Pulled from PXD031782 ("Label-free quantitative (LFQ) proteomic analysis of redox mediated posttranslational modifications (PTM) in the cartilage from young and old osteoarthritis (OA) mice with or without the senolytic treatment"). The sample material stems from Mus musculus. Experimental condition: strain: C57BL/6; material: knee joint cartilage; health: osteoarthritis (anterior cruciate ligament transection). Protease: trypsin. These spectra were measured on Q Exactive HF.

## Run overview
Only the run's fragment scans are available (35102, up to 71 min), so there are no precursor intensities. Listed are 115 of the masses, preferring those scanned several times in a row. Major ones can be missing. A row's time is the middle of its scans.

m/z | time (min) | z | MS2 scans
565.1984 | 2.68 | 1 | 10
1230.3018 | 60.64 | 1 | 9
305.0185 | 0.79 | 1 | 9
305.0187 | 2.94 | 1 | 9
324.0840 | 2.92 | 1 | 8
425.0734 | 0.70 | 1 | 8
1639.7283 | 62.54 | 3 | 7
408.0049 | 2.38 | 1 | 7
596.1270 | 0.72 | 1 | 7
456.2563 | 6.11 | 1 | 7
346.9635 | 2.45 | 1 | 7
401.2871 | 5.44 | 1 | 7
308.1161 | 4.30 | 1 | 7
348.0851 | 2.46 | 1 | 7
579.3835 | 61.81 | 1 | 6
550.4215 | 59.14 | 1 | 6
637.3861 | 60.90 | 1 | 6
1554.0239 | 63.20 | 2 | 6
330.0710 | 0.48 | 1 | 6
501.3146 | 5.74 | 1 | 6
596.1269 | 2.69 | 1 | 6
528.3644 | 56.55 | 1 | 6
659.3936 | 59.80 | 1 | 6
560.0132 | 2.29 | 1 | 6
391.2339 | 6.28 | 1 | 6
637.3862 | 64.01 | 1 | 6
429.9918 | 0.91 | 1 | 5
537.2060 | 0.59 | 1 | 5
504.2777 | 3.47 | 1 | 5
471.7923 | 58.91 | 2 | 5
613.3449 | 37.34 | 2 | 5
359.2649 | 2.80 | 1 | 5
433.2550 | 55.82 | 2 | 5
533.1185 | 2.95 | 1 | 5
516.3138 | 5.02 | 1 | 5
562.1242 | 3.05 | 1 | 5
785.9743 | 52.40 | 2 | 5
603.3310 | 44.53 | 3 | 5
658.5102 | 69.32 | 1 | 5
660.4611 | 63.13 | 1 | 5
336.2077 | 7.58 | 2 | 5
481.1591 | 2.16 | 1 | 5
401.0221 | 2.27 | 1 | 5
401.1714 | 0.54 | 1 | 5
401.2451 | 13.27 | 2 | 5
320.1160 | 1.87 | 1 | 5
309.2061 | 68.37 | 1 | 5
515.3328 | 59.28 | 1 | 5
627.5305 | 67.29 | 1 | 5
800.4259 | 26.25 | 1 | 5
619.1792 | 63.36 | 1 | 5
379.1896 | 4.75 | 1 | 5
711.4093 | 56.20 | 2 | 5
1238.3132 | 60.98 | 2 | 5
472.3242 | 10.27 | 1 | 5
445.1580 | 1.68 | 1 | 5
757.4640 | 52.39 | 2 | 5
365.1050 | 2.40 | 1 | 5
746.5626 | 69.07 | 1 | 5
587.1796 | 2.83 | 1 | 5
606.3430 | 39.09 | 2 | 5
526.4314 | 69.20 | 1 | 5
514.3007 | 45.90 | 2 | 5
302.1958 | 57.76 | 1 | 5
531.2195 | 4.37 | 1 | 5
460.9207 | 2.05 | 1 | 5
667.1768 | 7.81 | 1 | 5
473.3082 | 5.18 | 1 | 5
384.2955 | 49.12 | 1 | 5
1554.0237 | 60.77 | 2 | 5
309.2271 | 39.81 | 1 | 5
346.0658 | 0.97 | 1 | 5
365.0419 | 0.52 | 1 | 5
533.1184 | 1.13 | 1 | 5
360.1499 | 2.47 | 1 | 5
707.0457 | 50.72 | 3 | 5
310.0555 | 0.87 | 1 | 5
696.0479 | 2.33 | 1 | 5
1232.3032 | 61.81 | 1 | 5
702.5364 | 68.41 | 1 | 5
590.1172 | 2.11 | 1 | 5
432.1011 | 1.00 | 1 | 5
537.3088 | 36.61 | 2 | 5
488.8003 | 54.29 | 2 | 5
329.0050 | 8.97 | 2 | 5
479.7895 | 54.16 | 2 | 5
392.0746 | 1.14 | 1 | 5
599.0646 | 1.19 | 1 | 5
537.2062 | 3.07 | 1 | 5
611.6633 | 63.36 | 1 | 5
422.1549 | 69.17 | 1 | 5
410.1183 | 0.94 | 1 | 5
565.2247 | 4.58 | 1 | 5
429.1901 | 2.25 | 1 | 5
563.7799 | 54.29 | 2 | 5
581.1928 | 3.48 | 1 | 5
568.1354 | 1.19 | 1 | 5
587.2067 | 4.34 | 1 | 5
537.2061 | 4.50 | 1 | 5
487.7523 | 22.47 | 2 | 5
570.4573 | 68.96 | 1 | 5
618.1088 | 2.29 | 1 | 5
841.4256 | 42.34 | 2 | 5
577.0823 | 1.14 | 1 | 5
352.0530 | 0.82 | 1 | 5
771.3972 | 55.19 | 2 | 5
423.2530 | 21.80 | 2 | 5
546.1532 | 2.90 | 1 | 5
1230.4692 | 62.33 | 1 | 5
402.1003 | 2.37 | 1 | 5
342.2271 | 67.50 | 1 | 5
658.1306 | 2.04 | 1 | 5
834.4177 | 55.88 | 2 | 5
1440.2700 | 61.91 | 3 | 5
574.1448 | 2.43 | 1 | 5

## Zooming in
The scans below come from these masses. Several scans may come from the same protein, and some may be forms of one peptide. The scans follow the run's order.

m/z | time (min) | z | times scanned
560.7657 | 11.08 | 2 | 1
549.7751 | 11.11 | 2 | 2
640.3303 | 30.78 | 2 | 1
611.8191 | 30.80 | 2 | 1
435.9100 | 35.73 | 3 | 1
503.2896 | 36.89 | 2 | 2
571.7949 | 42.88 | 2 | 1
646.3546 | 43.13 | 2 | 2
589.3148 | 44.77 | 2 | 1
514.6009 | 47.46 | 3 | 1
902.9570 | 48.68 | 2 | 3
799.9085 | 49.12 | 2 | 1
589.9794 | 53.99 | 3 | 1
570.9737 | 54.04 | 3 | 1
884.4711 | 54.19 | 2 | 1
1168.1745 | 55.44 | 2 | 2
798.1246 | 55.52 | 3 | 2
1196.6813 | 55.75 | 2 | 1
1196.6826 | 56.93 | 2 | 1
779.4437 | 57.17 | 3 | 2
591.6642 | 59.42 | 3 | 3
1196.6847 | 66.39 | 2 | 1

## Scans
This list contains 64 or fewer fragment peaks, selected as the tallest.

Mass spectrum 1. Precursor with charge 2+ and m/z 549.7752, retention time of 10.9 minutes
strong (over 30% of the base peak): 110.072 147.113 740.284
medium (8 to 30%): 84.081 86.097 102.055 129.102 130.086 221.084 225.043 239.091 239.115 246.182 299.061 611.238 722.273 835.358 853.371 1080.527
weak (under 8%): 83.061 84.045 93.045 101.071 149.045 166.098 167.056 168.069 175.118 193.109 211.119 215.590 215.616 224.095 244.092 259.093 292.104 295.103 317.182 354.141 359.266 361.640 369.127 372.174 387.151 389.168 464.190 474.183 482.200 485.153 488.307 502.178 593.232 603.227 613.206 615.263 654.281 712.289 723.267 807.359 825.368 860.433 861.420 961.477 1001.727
Likeliest peptide: HTDQEELVK [confident, 99%]
Explained peaks: immonium E-H2O at 84.045 | immonium K-NH3 at 84.081 | immonium L/I at 86.097 | immonium Q at 101.071 | immonium E at 102.055 | immonium H at 110.072 | y_1-H2O at 129.102 | y_1-NH3 at 130.086 | y_1 at 147.113 | a_2 at 211.119 | b_2 at 239.115 | DQ internal at 244.092 | y_2 at 246.182 | EE internal at 259.093 | b_3 at 354.141 | y_3 at 359.266 | b_6-H2O²⁺ at 361.640 | EEL internal at 372.174 | QEE internal at 387.151 | b_4-H2O at 464.190 | TDQE internal at 474.183 | b_4 at 482.200 | y_4 at 488.307 | DQEE internal at 502.178 | b_5-H2O at 593.232 | b_5 at 611.238 | a_6 at 712.289 | b_6-H2O at 722.273 | b_6-NH3 at 723.267 | b_6 at 740.284 | a_7 at 825.368 | b_7-H2O at 835.358 | b_7 at 853.371 | y_7 at 860.433 | y_8 at 961.477

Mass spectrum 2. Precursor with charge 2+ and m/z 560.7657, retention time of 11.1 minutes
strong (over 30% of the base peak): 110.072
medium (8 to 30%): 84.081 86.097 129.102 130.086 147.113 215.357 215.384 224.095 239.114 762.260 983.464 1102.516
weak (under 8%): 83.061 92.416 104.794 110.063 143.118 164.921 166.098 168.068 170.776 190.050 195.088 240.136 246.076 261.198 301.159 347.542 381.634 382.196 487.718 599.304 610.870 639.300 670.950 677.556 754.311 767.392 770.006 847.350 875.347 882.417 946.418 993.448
Compared with scan 1, the neutral mass is about 21.98 Da heavier. The peaks in common include scan 1's b_2 and y_1. Moved by the same mass: that scan's b_6 to 762.260, b_7 to 875.347, y_7 to 882.417, y_8 to 983.464.
Likeliest peptide: HTDQEELVK with a sodium ion in place of a proton (+21.982 Da); the site is not settled [fairly confident, 90%]
Explained peaks: immonium K-NH3 at 84.081 | immonium L/I at 86.097 | immonium H at 110.072 | y_1-H2O at 129.102 | y_1-NH3 at 130.086 | y_1 at 147.113 | b_2 at 239.114 | b_6²⁺ at 381.634 | b_8²⁺ at 487.718 | b_6 at 762.260 | y_6 at 767.392 | a_7 at 847.350 | b_7 at 875.347 | y_7 at 882.417 | y_8 at 983.464

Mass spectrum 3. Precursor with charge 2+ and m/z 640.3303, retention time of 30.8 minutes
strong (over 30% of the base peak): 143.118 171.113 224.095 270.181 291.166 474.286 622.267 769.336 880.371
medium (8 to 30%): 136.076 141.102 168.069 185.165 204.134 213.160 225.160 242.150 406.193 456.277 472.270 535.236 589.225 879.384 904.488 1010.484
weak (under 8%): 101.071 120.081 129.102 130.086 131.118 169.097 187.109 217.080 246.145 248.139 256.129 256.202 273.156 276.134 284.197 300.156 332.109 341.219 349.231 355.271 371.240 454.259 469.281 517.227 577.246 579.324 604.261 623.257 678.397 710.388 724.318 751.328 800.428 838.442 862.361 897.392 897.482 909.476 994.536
Likeliest peptide: no peptide assigned

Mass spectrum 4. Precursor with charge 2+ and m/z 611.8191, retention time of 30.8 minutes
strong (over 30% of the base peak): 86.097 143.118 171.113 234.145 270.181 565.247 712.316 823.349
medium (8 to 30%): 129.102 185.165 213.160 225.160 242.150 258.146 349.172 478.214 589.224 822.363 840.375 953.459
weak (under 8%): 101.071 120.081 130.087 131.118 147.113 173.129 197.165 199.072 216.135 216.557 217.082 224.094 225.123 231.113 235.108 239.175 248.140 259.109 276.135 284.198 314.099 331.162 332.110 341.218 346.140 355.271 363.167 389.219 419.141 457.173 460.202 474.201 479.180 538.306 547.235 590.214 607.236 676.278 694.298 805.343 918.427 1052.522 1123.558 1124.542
Likeliest peptide: VAVIQFSEDSK [confident, 99%]
Explained peaks: immonium L/I at 86.097 | immonium Q at 101.071 | immonium F at 120.081 | y_1-H2O at 129.102 | y_1-NH3 at 130.087 | a_2 at 143.118 | y_1 at 147.113 | b_2 at 171.113 | VI-CO internal at 185.165 | SE-H2O internal at 199.072 | VI internal at 213.160 | y_2-H2O at 216.135 | SE internal at 217.082 | y_2 at 234.145 | FS internal at 235.108 | IQ internal at 242.150 | QF-CO internal at 248.140 | b_3 at 270.181 | QF internal at 276.135 | AVI internal at 284.198 | SED-H2O internal at 314.099 | y_3-H2O at 331.162 | SED internal at 332.110 | VIQ internal at 341.218 | y_3 at 349.172 | QFS internal at 363.167 | IQF internal at 389.219 | SEDS internal at 419.141 | y_4-H2O at 460.202 | y_4 at 478.214 | FSED internal at 479.180 | y_5-H2O at 547.235 | y_5 at 565.247 | y_6-H2O at 694.298 | y_6 at 712.316 | y_7-H2O at 822.363 | y_7-NH3 at 823.349 | y_7 at 840.375 | y_8 at 953.459 | y_9 at 1052.522 | y_10 at 1123.558

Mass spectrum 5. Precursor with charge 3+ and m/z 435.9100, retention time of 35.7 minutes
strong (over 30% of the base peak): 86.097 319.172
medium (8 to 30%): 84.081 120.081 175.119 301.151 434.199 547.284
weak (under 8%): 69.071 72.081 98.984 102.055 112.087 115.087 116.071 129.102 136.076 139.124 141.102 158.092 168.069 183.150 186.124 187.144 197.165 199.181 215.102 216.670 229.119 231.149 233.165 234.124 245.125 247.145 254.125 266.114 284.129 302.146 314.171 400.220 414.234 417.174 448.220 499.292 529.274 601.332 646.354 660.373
Likeliest peptide: (cam)-KDVVFLIDGSR [fairly confident, 85%]
Explained peaks: immonium V at 72.081 | immonium K-NH3 at 84.081 | immonium L/I at 86.097 | immonium R-NH3 at 112.087 | immonium F at 120.081 | y_1-NH3 at 158.092 | y_1 at 175.119 | b_1 at 186.124 | DV internal at 215.102 | ID internal at 229.119 | y_2-NH3 at 245.125 | VF internal at 247.145 | b_2 at 301.151 | y_3-NH3 at 302.146 | DVV internal at 314.171 | y_3 at 319.172 | b_3 at 400.220 | y_4-NH3 at 417.174 | y_4 at 434.199 | b_4 at 499.292 | y_5-H2O at 529.274 | y_5 at 547.284 | b_5 at 646.354 | y_6 at 660.373

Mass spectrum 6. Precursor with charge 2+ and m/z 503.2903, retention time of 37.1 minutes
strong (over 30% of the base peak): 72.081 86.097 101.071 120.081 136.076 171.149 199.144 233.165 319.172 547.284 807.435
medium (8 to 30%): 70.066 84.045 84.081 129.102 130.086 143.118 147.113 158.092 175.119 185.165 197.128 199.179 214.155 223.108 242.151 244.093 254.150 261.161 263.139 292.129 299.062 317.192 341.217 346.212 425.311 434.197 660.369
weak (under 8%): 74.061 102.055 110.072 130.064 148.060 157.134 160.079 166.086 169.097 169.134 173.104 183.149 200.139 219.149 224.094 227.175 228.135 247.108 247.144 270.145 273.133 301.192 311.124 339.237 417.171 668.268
Relative to scan 5, this peptide measures about 300.14 Da lighter. Shared peaks include that scan's y_1, y_3, y_4, y_5 and y_6. Moved by the same mass: that scan's b_4 to 199.144 (b_2 here), b_5 to 346.212 (b_3 here).
Likeliest peptide: VVFLIDGSR [confident, 99%]
Explained peaks: immonium V at 72.081 | immonium L/I at 86.097 | immonium F at 120.081 | y_1-NH3 at 158.092 | a_2 at 171.149 | y_1 at 175.119 | b_2 at 199.144 | LI-CO internal at 199.179 | VF-CO internal at 219.149 | LI internal at 227.175 | FL-CO internal at 233.165 | VF internal at 247.144 | FL internal at 261.161 | y_3 at 319.172 | b_3 at 346.212 | y_4-NH3 at 417.171 | y_4 at 434.197 | y_5 at 547.284 | y_6 at 660.369 | y_7 at 807.435

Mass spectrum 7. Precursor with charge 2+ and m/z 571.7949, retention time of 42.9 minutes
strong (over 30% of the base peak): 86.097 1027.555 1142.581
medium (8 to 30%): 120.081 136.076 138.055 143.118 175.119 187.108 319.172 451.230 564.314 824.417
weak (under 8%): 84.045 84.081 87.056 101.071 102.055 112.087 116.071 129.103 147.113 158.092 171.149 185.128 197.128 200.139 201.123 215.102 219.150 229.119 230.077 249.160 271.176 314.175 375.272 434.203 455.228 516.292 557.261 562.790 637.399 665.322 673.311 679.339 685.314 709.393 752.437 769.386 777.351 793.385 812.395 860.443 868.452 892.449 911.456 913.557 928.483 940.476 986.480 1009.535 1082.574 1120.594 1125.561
Likeliest peptide: no reliable match

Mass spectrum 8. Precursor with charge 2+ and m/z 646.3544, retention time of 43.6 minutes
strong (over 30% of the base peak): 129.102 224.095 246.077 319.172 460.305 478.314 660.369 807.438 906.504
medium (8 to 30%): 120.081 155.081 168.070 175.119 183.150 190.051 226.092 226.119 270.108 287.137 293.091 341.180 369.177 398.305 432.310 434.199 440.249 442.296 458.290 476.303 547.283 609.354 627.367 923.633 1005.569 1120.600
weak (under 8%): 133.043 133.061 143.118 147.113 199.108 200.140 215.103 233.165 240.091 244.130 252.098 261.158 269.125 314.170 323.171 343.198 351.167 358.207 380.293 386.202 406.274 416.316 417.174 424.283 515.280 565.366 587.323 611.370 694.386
Against scan 5, this peptide measures about 14.01 Da lighter. Recurring here: scan 5's y_1, y_3, y_4, y_5 and y_6. Moved by the same mass: scan 5's b_2 to 287.137, b_3 to 386.202.
Likeliest peptide: (carb)-KDVVFLIDGSR [fairly confident, 90%]
Explained peaks: immonium F at 120.081 | y_1 at 175.119 | b_2-H2O at 269.125 | b_2-NH3 at 270.108 | b_2 at 287.137 | DVV internal at 314.170 | y_3 at 319.172 | a_3 at 358.207 | b_3-NH3 at 369.177 | b_3 at 386.202 | y_4-NH3 at 417.174 | y_4 at 434.199 | y_5 at 547.283 | y_6 at 660.369 | y_7 at 807.438 | y_8 at 906.504 | y_9 at 1005.569 | y_10 at 1120.600

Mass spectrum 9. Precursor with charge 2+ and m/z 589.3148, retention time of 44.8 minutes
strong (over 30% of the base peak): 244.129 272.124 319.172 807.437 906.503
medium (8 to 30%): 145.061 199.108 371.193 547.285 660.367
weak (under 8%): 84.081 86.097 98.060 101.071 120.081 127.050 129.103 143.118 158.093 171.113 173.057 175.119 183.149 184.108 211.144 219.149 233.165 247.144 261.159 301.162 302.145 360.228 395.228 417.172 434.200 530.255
Against scan 5, the neutral mass is about 128.09 Da lighter. Shared peaks include that scan's y_1, y_3, y_4, y_5 and y_6. Shifted by that mass: that scan's b_2 to 173.057 (b_1 here), b_3 to 272.124 (b_2 here), b_4 to 371.193 (b_3 here).
Likeliest peptide: (cam)-DVVFLIDGSR [fairly confident, 85%]
Explained peaks: immonium L/I at 86.097 | immonium F at 120.081 | a_1 at 145.061 | y_1-NH3 at 158.093 | b_1 at 173.057 | y_1 at 175.119 | VF-CO internal at 219.149 | FL-CO internal at 233.165 | a_2 at 244.129 | VF internal at 247.144 | FL internal at 261.159 | b_2 at 272.124 | y_3-H2O at 301.162 | y_3-NH3 at 302.145 | y_3 at 319.172 | VFL internal at 360.228 | b_3 at 371.193 | y_4-NH3 at 417.172 | y_4 at 434.200 | y_5-NH3 at 530.255 | y_5 at 547.285 | y_6 at 660.367 | y_7 at 807.437 | y_8 at 906.503

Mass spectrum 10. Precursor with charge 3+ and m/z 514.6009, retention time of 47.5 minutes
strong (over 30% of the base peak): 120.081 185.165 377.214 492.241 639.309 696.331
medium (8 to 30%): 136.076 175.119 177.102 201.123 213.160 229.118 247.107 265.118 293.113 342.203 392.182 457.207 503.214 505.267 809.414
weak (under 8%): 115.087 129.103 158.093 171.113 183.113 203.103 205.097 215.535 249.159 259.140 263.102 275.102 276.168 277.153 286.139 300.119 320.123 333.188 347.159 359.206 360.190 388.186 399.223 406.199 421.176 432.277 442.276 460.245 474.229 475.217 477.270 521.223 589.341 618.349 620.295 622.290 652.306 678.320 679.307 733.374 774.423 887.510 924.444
Likeliest peptide: IVEYLDIGFDTTR [confident, 99%]
Explained peaks: immonium F at 120.081 | immonium Y at 136.076 | y_1-NH3 at 158.093 | IG internal at 171.113 | y_1 at 175.119 | GF-CO internal at 177.102 | a_2 at 185.165 | VE-CO internal at 201.123 | TT internal at 203.103 | GF internal at 205.097 | b_2 at 213.160 | VE internal at 229.118 | YL-CO internal at 249.159 | y_2-NH3 at 259.140 | FD internal at 263.102 | EY-CO internal at 265.118 | EY-H2O internal at 275.102 | y_2 at 276.168 | YL internal at 277.153 | DIG internal at 286.139 | EY internal at 293.113 | GFD internal at 320.123 | b_3 at 342.203 | y_3-H2O at 359.206 | y_3-NH3 at 360.190 | y_3 at 377.214 | EYL-H2O internal at 388.186 | VEY internal at 392.182 | LDIG internal at 399.223 | EYL internal at 406.199 | y_4-H2O at 474.229 | y_4-NH3 at 475.217 | a_4 at 477.270 | y_4 at 492.241 | b_4 at 505.267 | EYLD internal at 521.223 | b_5 at 618.349 | y_5-NH3 at 622.290 | y_5 at 639.309 | y_6-H2O at 678.320 | y_6-NH3 at 679.307 | y_6 at 696.331 | b_6 at 733.374 | y_7 at 809.414 | y_8 at 924.444

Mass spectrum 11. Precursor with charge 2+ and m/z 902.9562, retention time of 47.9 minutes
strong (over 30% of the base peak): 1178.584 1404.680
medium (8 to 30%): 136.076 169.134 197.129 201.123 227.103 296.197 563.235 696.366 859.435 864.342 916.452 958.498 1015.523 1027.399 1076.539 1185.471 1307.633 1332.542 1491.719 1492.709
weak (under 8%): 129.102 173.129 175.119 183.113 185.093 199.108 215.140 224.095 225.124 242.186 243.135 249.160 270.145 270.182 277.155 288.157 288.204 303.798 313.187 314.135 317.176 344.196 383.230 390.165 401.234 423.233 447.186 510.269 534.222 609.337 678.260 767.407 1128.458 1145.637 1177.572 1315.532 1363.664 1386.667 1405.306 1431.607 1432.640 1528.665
Likeliest peptide: not identified

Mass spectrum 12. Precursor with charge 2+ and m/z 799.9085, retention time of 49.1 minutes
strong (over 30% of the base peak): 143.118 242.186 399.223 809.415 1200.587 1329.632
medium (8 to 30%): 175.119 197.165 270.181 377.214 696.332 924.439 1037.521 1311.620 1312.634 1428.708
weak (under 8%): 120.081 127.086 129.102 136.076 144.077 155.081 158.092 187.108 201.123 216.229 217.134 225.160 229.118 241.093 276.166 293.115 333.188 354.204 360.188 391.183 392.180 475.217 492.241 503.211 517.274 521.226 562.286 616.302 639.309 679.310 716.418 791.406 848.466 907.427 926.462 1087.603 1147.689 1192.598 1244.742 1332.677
Against scan 10, the neutral mass is about 57.02 Da heavier. The peaks in common include that scan's y_1, y_2, y_3, y_4, y_5, y_6, y_7 and y_8. Shifted by that mass: scan 10's b_2 to 270.181, b_3 to 399.223, b_4 to 562.286.
Likeliest peptide: (cam)-IVEYLDIGFDTTR [fairly confident, 85%]
Explained peaks: immonium F at 120.081 | immonium Y at 136.076 | a_1 at 143.118 | y_1-NH3 at 158.092 | y_1 at 175.119 | VE-CO internal at 201.123 | VE internal at 229.118 | a_2 at 242.186 | b_2 at 270.181 | y_2 at 276.166 | EY internal at 293.115 | y_3-NH3 at 360.188 | y_3 at 377.214 | VEY internal at 392.180 | b_3 at 399.223 | y_4-NH3 at 475.217 | y_4 at 492.241 | EYLD internal at 521.226 | b_4 at 562.286 | y_5 at 639.309 | y_6-NH3 at 679.310 | y_6 at 696.332 | y_7 at 809.415 | y_8 at 924.439 | y_9 at 1037.521 | y_10 at 1200.587 | y_11-H2O at 1311.620 | y_11-H2O 13C at 1312.634 | y_11 at 1329.632 | y_12 at 1428.708

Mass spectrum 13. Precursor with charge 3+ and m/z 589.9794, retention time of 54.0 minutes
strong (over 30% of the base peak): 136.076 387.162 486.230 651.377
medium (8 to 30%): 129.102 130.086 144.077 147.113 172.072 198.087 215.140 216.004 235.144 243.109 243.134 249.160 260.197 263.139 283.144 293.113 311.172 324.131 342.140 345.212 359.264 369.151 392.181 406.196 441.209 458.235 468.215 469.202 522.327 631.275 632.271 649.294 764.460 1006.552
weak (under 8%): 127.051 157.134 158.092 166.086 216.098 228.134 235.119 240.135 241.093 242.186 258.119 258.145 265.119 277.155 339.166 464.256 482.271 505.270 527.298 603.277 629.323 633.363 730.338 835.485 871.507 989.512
Likeliest peptide: (cam)-GGSQVYIGNALEYVLK [leaning, 70%]
Explained peaks: y_1-H2O at 129.102 | y_1-NH3 at 130.086 | immonium Y at 136.076 | a_2 at 144.077 | y_1 at 147.113 | b_2 at 172.072 | SQ-H2O internal at 198.087 | LE-CO internal at 215.140 | SQ internal at 216.098 | QV internal at 228.134 | VY-CO internal at 235.144 | b_3-H2O at 241.093 | y_2-H2O at 242.186 | GNA internal at 243.109 | LE internal at 243.134 | YI-CO internal at 249.160 | y_2 at 260.197 | VY internal at 263.139 | EY-CO internal at 265.119 | YI internal at 277.155 | EY internal at 293.113 | y_3 at 359.264 | b_4-H2O at 369.151 | b_4 at 387.162 | EYV internal at 392.181 | LEY internal at 406.196 | a_5 at 458.235 | b_5-H2O at 468.215 | b_5-NH3 at 469.202 | b_5 at 486.230 | y_4 at 522.327 | b_6-H2O at 631.275 | b_6-NH3 at 632.271 | y_5-H2O at 633.363 | b_6 at 649.294 | y_5 at 651.377 | y_6 at 764.460 | y_7 at 835.485 | y_9 at 1006.552

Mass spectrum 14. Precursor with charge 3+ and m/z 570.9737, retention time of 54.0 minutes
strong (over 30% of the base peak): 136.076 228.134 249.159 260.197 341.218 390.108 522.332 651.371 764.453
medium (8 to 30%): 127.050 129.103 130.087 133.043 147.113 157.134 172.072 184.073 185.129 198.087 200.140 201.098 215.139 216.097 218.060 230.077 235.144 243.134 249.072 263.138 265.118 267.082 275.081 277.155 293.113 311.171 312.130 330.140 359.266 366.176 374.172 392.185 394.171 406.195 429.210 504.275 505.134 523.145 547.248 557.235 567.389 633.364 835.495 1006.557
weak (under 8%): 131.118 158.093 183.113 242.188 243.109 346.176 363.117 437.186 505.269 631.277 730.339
Likeliest peptide: GGSQVYIGNALEYVLK [confident, 99%]
Explained peaks: y_1-H2O at 129.103 | y_1-NH3 at 130.087 | immonium Y at 136.076 | y_1 at 147.113 | b_3-H2O at 184.073 | y_2-H2O at 242.188 | GNA internal at 243.109 | y_2 at 260.197 | b_4-H2O at 312.130 | b_4 at 330.140 | y_3 at 359.266 | EYV-H2O internal at 374.172 | EYV internal at 392.185 | LEY internal at 406.195 | b_5 at 429.210 | LEYV internal at 505.269 | y_4 at 522.332 | y_5-H2O at 633.364 | y_5 at 651.371 | y_6 at 764.453 | y_7 at 835.495 | y_9 at 1006.557

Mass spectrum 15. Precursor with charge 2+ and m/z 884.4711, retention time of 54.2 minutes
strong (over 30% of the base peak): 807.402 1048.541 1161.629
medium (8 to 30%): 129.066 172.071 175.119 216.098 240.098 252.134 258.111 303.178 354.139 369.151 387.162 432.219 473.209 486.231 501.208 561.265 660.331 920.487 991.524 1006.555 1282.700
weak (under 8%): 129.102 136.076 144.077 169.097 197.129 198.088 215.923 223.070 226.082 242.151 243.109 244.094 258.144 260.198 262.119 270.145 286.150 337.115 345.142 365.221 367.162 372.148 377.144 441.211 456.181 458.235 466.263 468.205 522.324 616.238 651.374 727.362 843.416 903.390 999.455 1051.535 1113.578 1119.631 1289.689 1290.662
Against scan 14, this peptide measures about 57.03 Da heavier. The peaks in common include scan 14's y_2, y_4, y_5 and y_9. Shifted by that mass: that scan's b_4 to 387.162, b_5 to 486.231.
Likeliest peptide: (cam)-GGSQVYIGNALEYVLK [leaning, 75%]
Explained peaks: y_1-H2O at 129.102 | immonium Y at 136.076 | a_2 at 144.077 | b_2 at 172.071 | y_2 at 260.198 | b_4-H2O at 369.151 | b_4 at 387.162 | a_5 at 458.235 | y_8-H2O²⁺ at 466.263 | b_5 at 486.231 | y_4 at 522.324 | y_5 at 651.374 | y_9 at 1006.555 | y_10 at 1119.631 | y_11 at 1282.700

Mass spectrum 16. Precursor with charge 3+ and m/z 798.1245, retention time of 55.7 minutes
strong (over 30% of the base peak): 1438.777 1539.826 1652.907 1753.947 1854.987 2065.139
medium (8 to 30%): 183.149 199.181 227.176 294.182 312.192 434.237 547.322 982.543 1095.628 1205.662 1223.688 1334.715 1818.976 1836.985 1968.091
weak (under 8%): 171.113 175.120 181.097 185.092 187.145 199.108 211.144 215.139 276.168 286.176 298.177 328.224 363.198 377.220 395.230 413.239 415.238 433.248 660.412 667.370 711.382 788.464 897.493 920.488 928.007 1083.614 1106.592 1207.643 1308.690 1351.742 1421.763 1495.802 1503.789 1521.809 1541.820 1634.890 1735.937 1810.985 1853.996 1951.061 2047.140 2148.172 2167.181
Likeliest peptide: LLTPITTLTSQQIH(cam)QILASTR [fairly confident, 90%]
Explained peaks: TP-CO internal at 171.113 | y_1 at 175.120 | TP-H2O internal at 181.097 | PI-CO internal at 183.149 | LT-CO internal at 187.145 | TP internal at 199.108 | a_2 at 199.181 | PI internal at 211.144 | LT internal at 215.139 | b_2 at 227.176 | y_2 at 276.168 | LTP-H2O internal at 294.182 | LTP internal at 312.192 | b_3 at 328.224 | y_3 at 363.198 | TPIT internal at 413.239 | y_4 at 434.237 | y_5 at 547.322 | y_6 at 660.412 | y_11-H2O²⁺ at 667.370 | y_12-NH3²⁺ at 711.382 | y_7 at 788.464 | y_16²⁺ at 928.007 | y_8 at 982.543 | y_9 at 1095.628 | y_10 at 1223.688 | y_11-NH3 at 1334.715 | y_11 at 1351.742 | y_12-NH3 at 1421.763 | y_12 at 1438.777 | y_13-H2O at 1521.809 | y_13 at 1539.826 | y_14-H2O at 1634.890 | y_14 at 1652.907 | y_15-H2O at 1735.937 | y_15 at 1753.947 | y_16-H2O at 1836.985 | y_16 at 1854.987 | y_17-NH3 at 1951.061 | y_17 at 1968.091 | y_18-H2O at 2047.140 | y_18 at 2065.139 | y_19-H2O at 2148.172

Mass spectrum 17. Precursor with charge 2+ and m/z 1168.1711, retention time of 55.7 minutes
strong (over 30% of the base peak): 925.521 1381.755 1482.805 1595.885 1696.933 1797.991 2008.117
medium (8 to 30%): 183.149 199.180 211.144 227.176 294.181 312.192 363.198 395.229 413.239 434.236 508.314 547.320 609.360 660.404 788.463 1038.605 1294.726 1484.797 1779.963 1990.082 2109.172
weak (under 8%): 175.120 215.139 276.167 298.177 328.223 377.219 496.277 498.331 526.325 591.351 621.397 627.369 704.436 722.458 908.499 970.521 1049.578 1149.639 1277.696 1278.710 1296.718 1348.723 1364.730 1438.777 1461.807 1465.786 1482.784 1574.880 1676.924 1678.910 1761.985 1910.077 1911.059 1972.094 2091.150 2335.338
Against scan 16, this peptide measures about 57.02 Da lighter. The peaks in common include scan 16's b_3, y_1, y_2, y_3, y_4, y_5, y_6 and y_7. Shifted by that mass: that scan's y_8 to 925.521, y_9 to 1038.605, y_11 to 1294.726, y_12 to 1381.755, y_13 to 1482.805.
Likeliest peptide: LLTPITTLTSQQIHQILASTR [confident, 99%]
Explained peaks: y_1 at 175.120 | PI-CO internal at 183.149 | a_2 at 199.180 | PI internal at 211.144 | LT internal at 215.139 | b_2 at 227.176 | y_2 at 276.167 | LTP-H2O internal at 294.181 | LTP internal at 312.192 | b_3 at 328.223 | y_3 at 363.198 | TPIT internal at 413.239 | y_4 at 434.236 | PITTL internal at 526.325 | y_5 at 547.320 | b_6-H2O at 621.397 | PITTLT internal at 627.369 | y_6 at 660.404 | y_7 at 788.463 | y_8-NH3 at 908.499 | y_8 at 925.521 | y_9 at 1038.605 | y_10-NH3 at 1149.639 | y_11-NH3 at 1277.696 | y_11-NH3 13C at 1278.710 | y_11 at 1294.726 | y_12-NH3 at 1364.730 | y_12 at 1381.755 | y_13-NH3 at 1465.786 | y_13 at 1482.805 | y_14 at 1595.885 | y_15-H2O at 1678.910 | y_15 at 1696.933 | y_16-H2O at 1779.963 | y_16 at 1797.991 | y_17 at 1911.059 | y_18 at 2008.117 | y_19-H2O at 2091.150 | y_19 at 2109.172 | parent at 2335.338

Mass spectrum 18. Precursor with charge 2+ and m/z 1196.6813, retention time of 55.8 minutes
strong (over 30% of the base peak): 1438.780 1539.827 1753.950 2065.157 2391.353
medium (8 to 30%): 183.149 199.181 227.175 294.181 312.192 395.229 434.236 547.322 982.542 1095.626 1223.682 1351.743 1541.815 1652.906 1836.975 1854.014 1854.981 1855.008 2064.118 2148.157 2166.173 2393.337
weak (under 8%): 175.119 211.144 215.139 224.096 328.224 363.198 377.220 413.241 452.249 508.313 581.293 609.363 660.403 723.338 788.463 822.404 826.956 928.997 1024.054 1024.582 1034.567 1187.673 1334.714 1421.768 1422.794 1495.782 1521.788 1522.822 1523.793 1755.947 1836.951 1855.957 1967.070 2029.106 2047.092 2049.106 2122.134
Same neutral mass as scan 16, in a different charge state and at about the same time. The peaks in common include scan 16's y_10, y_11, y_12, y_13, y_14, y_15, y_16 and y_18.
Likeliest peptide: LLTPITTLTSQQIH(cam)QILASTR [fairly confident, 90%]
Explained peaks: y_1 at 175.119 | PI-CO internal at 183.149 | a_2 at 199.181 | PI internal at 211.144 | LT internal at 215.139 | b_2 at 227.175 | LTP-H2O internal at 294.181 | LTP internal at 312.192 | b_3 at 328.224 | y_3 at 363.198 | TPIT internal at 413.241 | y_4 at 434.236 | y_5 at 547.322 | y_6 at 660.403 | y_7 at 788.463 | y_14²⁺ at 826.956 | y_8 at 982.542 | y_9 at 1095.626 | parent-H2O²⁺ at 1187.673 | y_10 at 1223.682 | y_11-NH3 at 1334.714 | y_11 at 1351.743 | y_12 at 1438.780 | y_13 at 1539.827 | y_14 at 1652.906 | y_15 at 1753.950 | y_16-H2O at 1836.975 | y_16 at 1855.008 | y_18 at 2065.157 | y_19-H2O at 2148.157 | y_19 at 2166.173

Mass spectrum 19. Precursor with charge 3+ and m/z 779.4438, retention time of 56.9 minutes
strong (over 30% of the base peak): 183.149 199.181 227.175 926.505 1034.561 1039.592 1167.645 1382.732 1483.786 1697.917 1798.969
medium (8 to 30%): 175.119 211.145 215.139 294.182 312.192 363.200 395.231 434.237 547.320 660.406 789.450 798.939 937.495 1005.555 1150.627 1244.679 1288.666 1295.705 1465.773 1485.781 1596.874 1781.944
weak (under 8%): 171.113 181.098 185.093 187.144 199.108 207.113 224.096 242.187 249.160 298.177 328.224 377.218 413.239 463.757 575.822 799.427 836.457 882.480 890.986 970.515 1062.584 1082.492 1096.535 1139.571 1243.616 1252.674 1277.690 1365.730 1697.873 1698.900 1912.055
Compared with scan 17, this peptide measures about 0.98 Da heavier. Shared peaks include scan 17's b_2, b_3, y_1, y_3, y_4, y_5 and y_6. Moved by the same mass: that scan's y_7 to 789.450, y_8 to 926.505, y_9 to 1039.592, y_11 to 1295.705, y_12 to 1382.732.
Likeliest peptide: LLTPITTLTSQQIHQ(deam)ILASTR [confident, 99%]
Explained peaks: TP-CO internal at 171.113 | y_1 at 175.119 | TP-H2O internal at 181.098 | PI-CO internal at 183.149 | LT-CO internal at 187.144 | TP internal at 199.108 | a_2 at 199.181 | PI internal at 211.145 | LT internal at 215.139 | b_2 at 227.175 | LTP-H2O internal at 294.182 | LTP internal at 312.192 | b_3 at 328.224 | y_3 at 363.200 | y_7²⁺ at 395.231 | TPIT internal at 413.239 | y_4 at 434.237 | y_8²⁺ at 463.757 | y_5 at 547.320 | y_6 at 660.406 | y_7 at 789.450 | y_14²⁺ at 798.939 | y_16-H2O²⁺ at 890.986 | y_8 at 926.505 | y_9 at 1039.592 | y_10-NH3 at 1150.627 | y_10 at 1167.645 | y_11-H2O at 1277.690 | y_11 at 1295.705 | y_12 at 1382.732 | y_13-H2O at 1465.773 | y_13 at 1483.786 | y_14 at 1596.874 | y_15 at 1697.917 | y_16-NH3 at 1781.944 | y_16 at 1798.969 | y_17 at 1912.055

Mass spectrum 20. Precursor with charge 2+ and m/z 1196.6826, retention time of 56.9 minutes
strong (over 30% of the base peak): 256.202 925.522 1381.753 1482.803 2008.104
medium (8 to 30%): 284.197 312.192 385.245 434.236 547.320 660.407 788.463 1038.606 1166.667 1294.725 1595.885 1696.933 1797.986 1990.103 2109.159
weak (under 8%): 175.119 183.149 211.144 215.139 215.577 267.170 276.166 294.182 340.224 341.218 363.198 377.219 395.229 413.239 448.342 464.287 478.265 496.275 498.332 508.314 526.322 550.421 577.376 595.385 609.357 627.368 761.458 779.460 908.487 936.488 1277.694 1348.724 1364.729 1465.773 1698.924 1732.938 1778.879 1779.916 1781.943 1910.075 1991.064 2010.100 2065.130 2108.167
Same neutral mass as scan 16, in a different charge state. A modification may sit on another residue here, which would move the fragments between the two sites. Shared peaks include that scan's y_1, y_2, y_3, y_4, y_5, y_6 and y_7.
Likeliest peptide: (cam)-LLTPITTLTSQQIHQILASTR [leaning, 70%]
Explained peaks: y_1 at 175.119 | PI-CO internal at 183.149 | PI internal at 211.144 | LT internal at 215.139 | a_2 at 256.202 | y_2 at 276.166 | b_2 at 284.197 | LTP-H2O internal at 294.182 | LTP internal at 312.192 | y_3 at 363.198 | b_3 at 385.245 | TPIT internal at 413.239 | y_4 at 434.236 | b_4-H2O at 464.287 | PITTL internal at 526.322 | y_5 at 547.320 | b_5-H2O at 577.376 | b_5 at 595.385 | PITTLT internal at 627.368 | y_6 at 660.407 | b_7-H2O at 779.460 | y_7 at 788.463 | y_8-NH3 at 908.487 | y_8 at 925.522 | y_9 at 1038.606 | y_10 at 1166.667 | y_11-NH3 at 1277.694 | y_11 at 1294.725 | y_12-NH3 at 1364.729 | y_12 at 1381.753 | y_13-NH3 at 1465.773 | y_13 at 1482.803 | y_14 at 1595.885 | y_15 at 1696.933 | y_16 at 1797.986 | y_18-H2O at 1990.103 | y_18 at 2008.104 | y_19 at 2109.159

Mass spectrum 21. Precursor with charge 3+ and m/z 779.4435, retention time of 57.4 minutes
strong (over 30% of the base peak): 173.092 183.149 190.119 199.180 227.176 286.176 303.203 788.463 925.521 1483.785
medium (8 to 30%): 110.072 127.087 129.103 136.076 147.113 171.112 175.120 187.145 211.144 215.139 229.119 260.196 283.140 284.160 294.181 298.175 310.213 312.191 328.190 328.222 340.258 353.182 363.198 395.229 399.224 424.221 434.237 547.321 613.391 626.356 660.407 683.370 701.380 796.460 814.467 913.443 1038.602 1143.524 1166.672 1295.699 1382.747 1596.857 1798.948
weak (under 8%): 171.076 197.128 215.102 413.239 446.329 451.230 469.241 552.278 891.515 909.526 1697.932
Same precursor as scan 19. A modification may sit on another residue here, which would move the fragments between the two sites. The peaks in common include that scan's y_5, y_6, y_11, y_12, y_13, y_14, y_15 and y_16.
Likeliest peptide: LLTPITTLTSQ(deam)QIHQILASTR [fairly confident, 95%]
Explained peaks: immonium H at 110.072 | y_1 at 175.120 | PI-CO internal at 183.149 | LT-CO internal at 187.145 | LT-H2O internal at 197.128 | a_2 at 199.180 | PI internal at 211.144 | LT internal at 215.139 | b_2 at 227.176 | LTP-H2O internal at 294.181 | b_3-H2O at 310.213 | LTP internal at 312.191 | b_3 at 328.222 | y_3 at 363.198 | TPIT internal at 413.239 | y_4 at 434.237 | y_5 at 547.321 | y_6 at 660.407 | y_12-NH3²⁺ at 683.370 | y_7 at 788.463 | y_8 at 925.521 | y_9 at 1038.602 | y_10 at 1166.672 | y_11 at 1295.699 | y_12 at 1382.747 | y_13 at 1483.785 | y_14 at 1596.857 | y_15 at 1697.932 | y_16 at 1798.948

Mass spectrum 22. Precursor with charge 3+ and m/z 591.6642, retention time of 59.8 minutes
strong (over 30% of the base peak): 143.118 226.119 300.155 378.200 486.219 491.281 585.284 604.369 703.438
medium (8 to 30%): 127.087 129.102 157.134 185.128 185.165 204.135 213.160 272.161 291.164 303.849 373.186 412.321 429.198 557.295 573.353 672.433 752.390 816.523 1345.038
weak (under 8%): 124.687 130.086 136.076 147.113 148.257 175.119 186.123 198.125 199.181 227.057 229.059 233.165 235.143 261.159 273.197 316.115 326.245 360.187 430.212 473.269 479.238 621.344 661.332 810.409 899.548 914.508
Likeliest peptide: (cam)-IEEGVPQFLVLISSGK [leaning, 75%]
Explained peaks: y_1-H2O at 129.102 | y_1-NH3 at 130.086 | a_1 at 143.118 | y_1 at 147.113 | LV-CO internal at 185.165 | y_2-H2O at 186.123 | PQ-CO internal at 198.125 | y_2 at 204.135 | LV internal at 213.160 | PQ internal at 226.119 | FL-CO internal at 233.165 | FL internal at 261.159 | a_2 at 272.161 | y_3 at 291.164 | b_2 at 300.155 | EEG internal at 316.115 | LVL internal at 326.245 | y_4-H2O at 360.187 | PQF internal at 373.186 | y_4 at 378.200 | b_3 at 429.198 | y_5-H2O at 473.269 | b_4 at 486.219 | y_5 at 491.281 | a_5 at 557.295 | b_5 at 585.284 | y_6 at 604.369 | y_7 at 703.438 | b_7 at 810.409 | y_8 at 816.523

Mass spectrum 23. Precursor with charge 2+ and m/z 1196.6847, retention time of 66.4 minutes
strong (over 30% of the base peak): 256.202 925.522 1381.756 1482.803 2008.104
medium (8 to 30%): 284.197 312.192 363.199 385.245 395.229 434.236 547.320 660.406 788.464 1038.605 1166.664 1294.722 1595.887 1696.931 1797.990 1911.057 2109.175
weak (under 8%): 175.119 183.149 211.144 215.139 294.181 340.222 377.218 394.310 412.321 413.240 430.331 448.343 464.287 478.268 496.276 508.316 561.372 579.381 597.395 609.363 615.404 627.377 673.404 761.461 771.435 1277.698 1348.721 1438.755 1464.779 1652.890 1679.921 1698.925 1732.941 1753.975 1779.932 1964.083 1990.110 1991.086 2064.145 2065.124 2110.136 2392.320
Same neutral mass as scan 16, at another charge, but 11 min later. A modification may sit on another residue here, which would move the fragments between the two sites. Recurring here: that scan's y_1, y_3, y_4, y_5, y_6 and y_7.
Likeliest peptide: (cam)-LLTPITTLTSQQIHQILASTR [leaning, 75%]
Explained peaks: y_1 at 175.119 | PI-CO internal at 183.149 | PI internal at 211.144 | LT internal at 215.139 | a_2 at 256.202 | b_2 at 284.197 | LTP-H2O internal at 294.181 | LTP internal at 312.192 | y_3 at 363.199 | b_3 at 385.245 | TPIT internal at 413.240 | y_4 at 434.236 | b_4-H2O at 464.287 | y_5 at 547.320 | y_6 at 660.406 | y_7-NH3 at 771.435 | y_7 at 788.464 | y_8 at 925.522 | y_9 at 1038.605 | y_10 at 1166.664 | y_11-NH3 at 1277.698 | y_11 at 1294.722 | y_12 at 1381.756 | y_13-H2O at 1464.779 | y_13 at 1482.803 | y_14 at 1595.887 | y_15-NH3 at 1679.921 | y_15 at 1696.931 | y_16 at 1797.990 | y_17 at 1911.057 | y_18-H2O at 1990.110 | y_18-NH3 at 1991.086 | y_18 at 2008.104 | y_19 at 2109.175

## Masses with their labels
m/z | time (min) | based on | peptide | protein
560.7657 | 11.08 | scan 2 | HTDQEELVK with a sodium ion in place of a proton (+21.982 Da) (unlocalised) | Col6a3
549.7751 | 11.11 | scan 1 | HTDQEELVK | Col6a3
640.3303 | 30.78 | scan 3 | unknown | -
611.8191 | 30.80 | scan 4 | VAVIQFSEDSK | Col6a3
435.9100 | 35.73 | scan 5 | (cam)-KDVVFLIDGSR | Col6a3
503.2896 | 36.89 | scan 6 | VVFLIDGSR | Col6a3
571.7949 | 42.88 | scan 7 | unknown | -
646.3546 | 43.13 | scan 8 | (carb)-KDVVFLIDGSR | Col6a3
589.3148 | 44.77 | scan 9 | (cam)-DVVFLIDGSR | Col6a3
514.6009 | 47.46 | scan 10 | IVEYLDIGFDTTR | Col6a3
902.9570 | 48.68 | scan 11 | unknown | -
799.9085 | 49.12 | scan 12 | (cam)-IVEYLDIGFDTTR | Col6a3
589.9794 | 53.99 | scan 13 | (cam)-GGSQVYIGNALEYVLK (uncertain) | Col6a3, if the peptide is right
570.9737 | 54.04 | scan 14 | GGSQVYIGNALEYVLK | Col6a3
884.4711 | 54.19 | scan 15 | (cam)-GGSQVYIGNALEYVLK (uncertain) | Col6a3, if the peptide is right
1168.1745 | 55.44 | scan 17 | LLTPITTLTSQQIHQILASTR | Col6a3
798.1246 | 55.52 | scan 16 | LLTPITTLTSQQIH(cam)QILASTR | Col6a3
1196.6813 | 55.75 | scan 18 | LLTPITTLTSQQIH(cam)QILASTR | Col6a3
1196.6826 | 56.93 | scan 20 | (cam)-LLTPITTLTSQQIHQILASTR (uncertain) | Col6a3, if the peptide is right
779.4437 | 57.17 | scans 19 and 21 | LLTPITTLTSQQIHQ(deam)ILASTR | Col6a3
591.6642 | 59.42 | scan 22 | (cam)-IEEGVPQFLVLISSGK (uncertain) | Col6a3, if the peptide is right
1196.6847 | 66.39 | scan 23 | (cam)-LLTPITTLTSQQIHQILASTR (uncertain) | Col6a3, if the peptide is right

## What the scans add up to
- Scans 1, 2, 4, 5, 6, 8, 9, 10, 12, 14, 16, 17, 18, 19 and 21: 8 peptides of Collagen alpha-3(VI) chain (Col6a3, E9PWQ3). These scans cover residues 1229-1239, 1255-1278, 1303-1318, 1369-1377 and 1401-1421 of its 3284 residues. Scans 13, 15, 20, 22 and 23 may belong here too.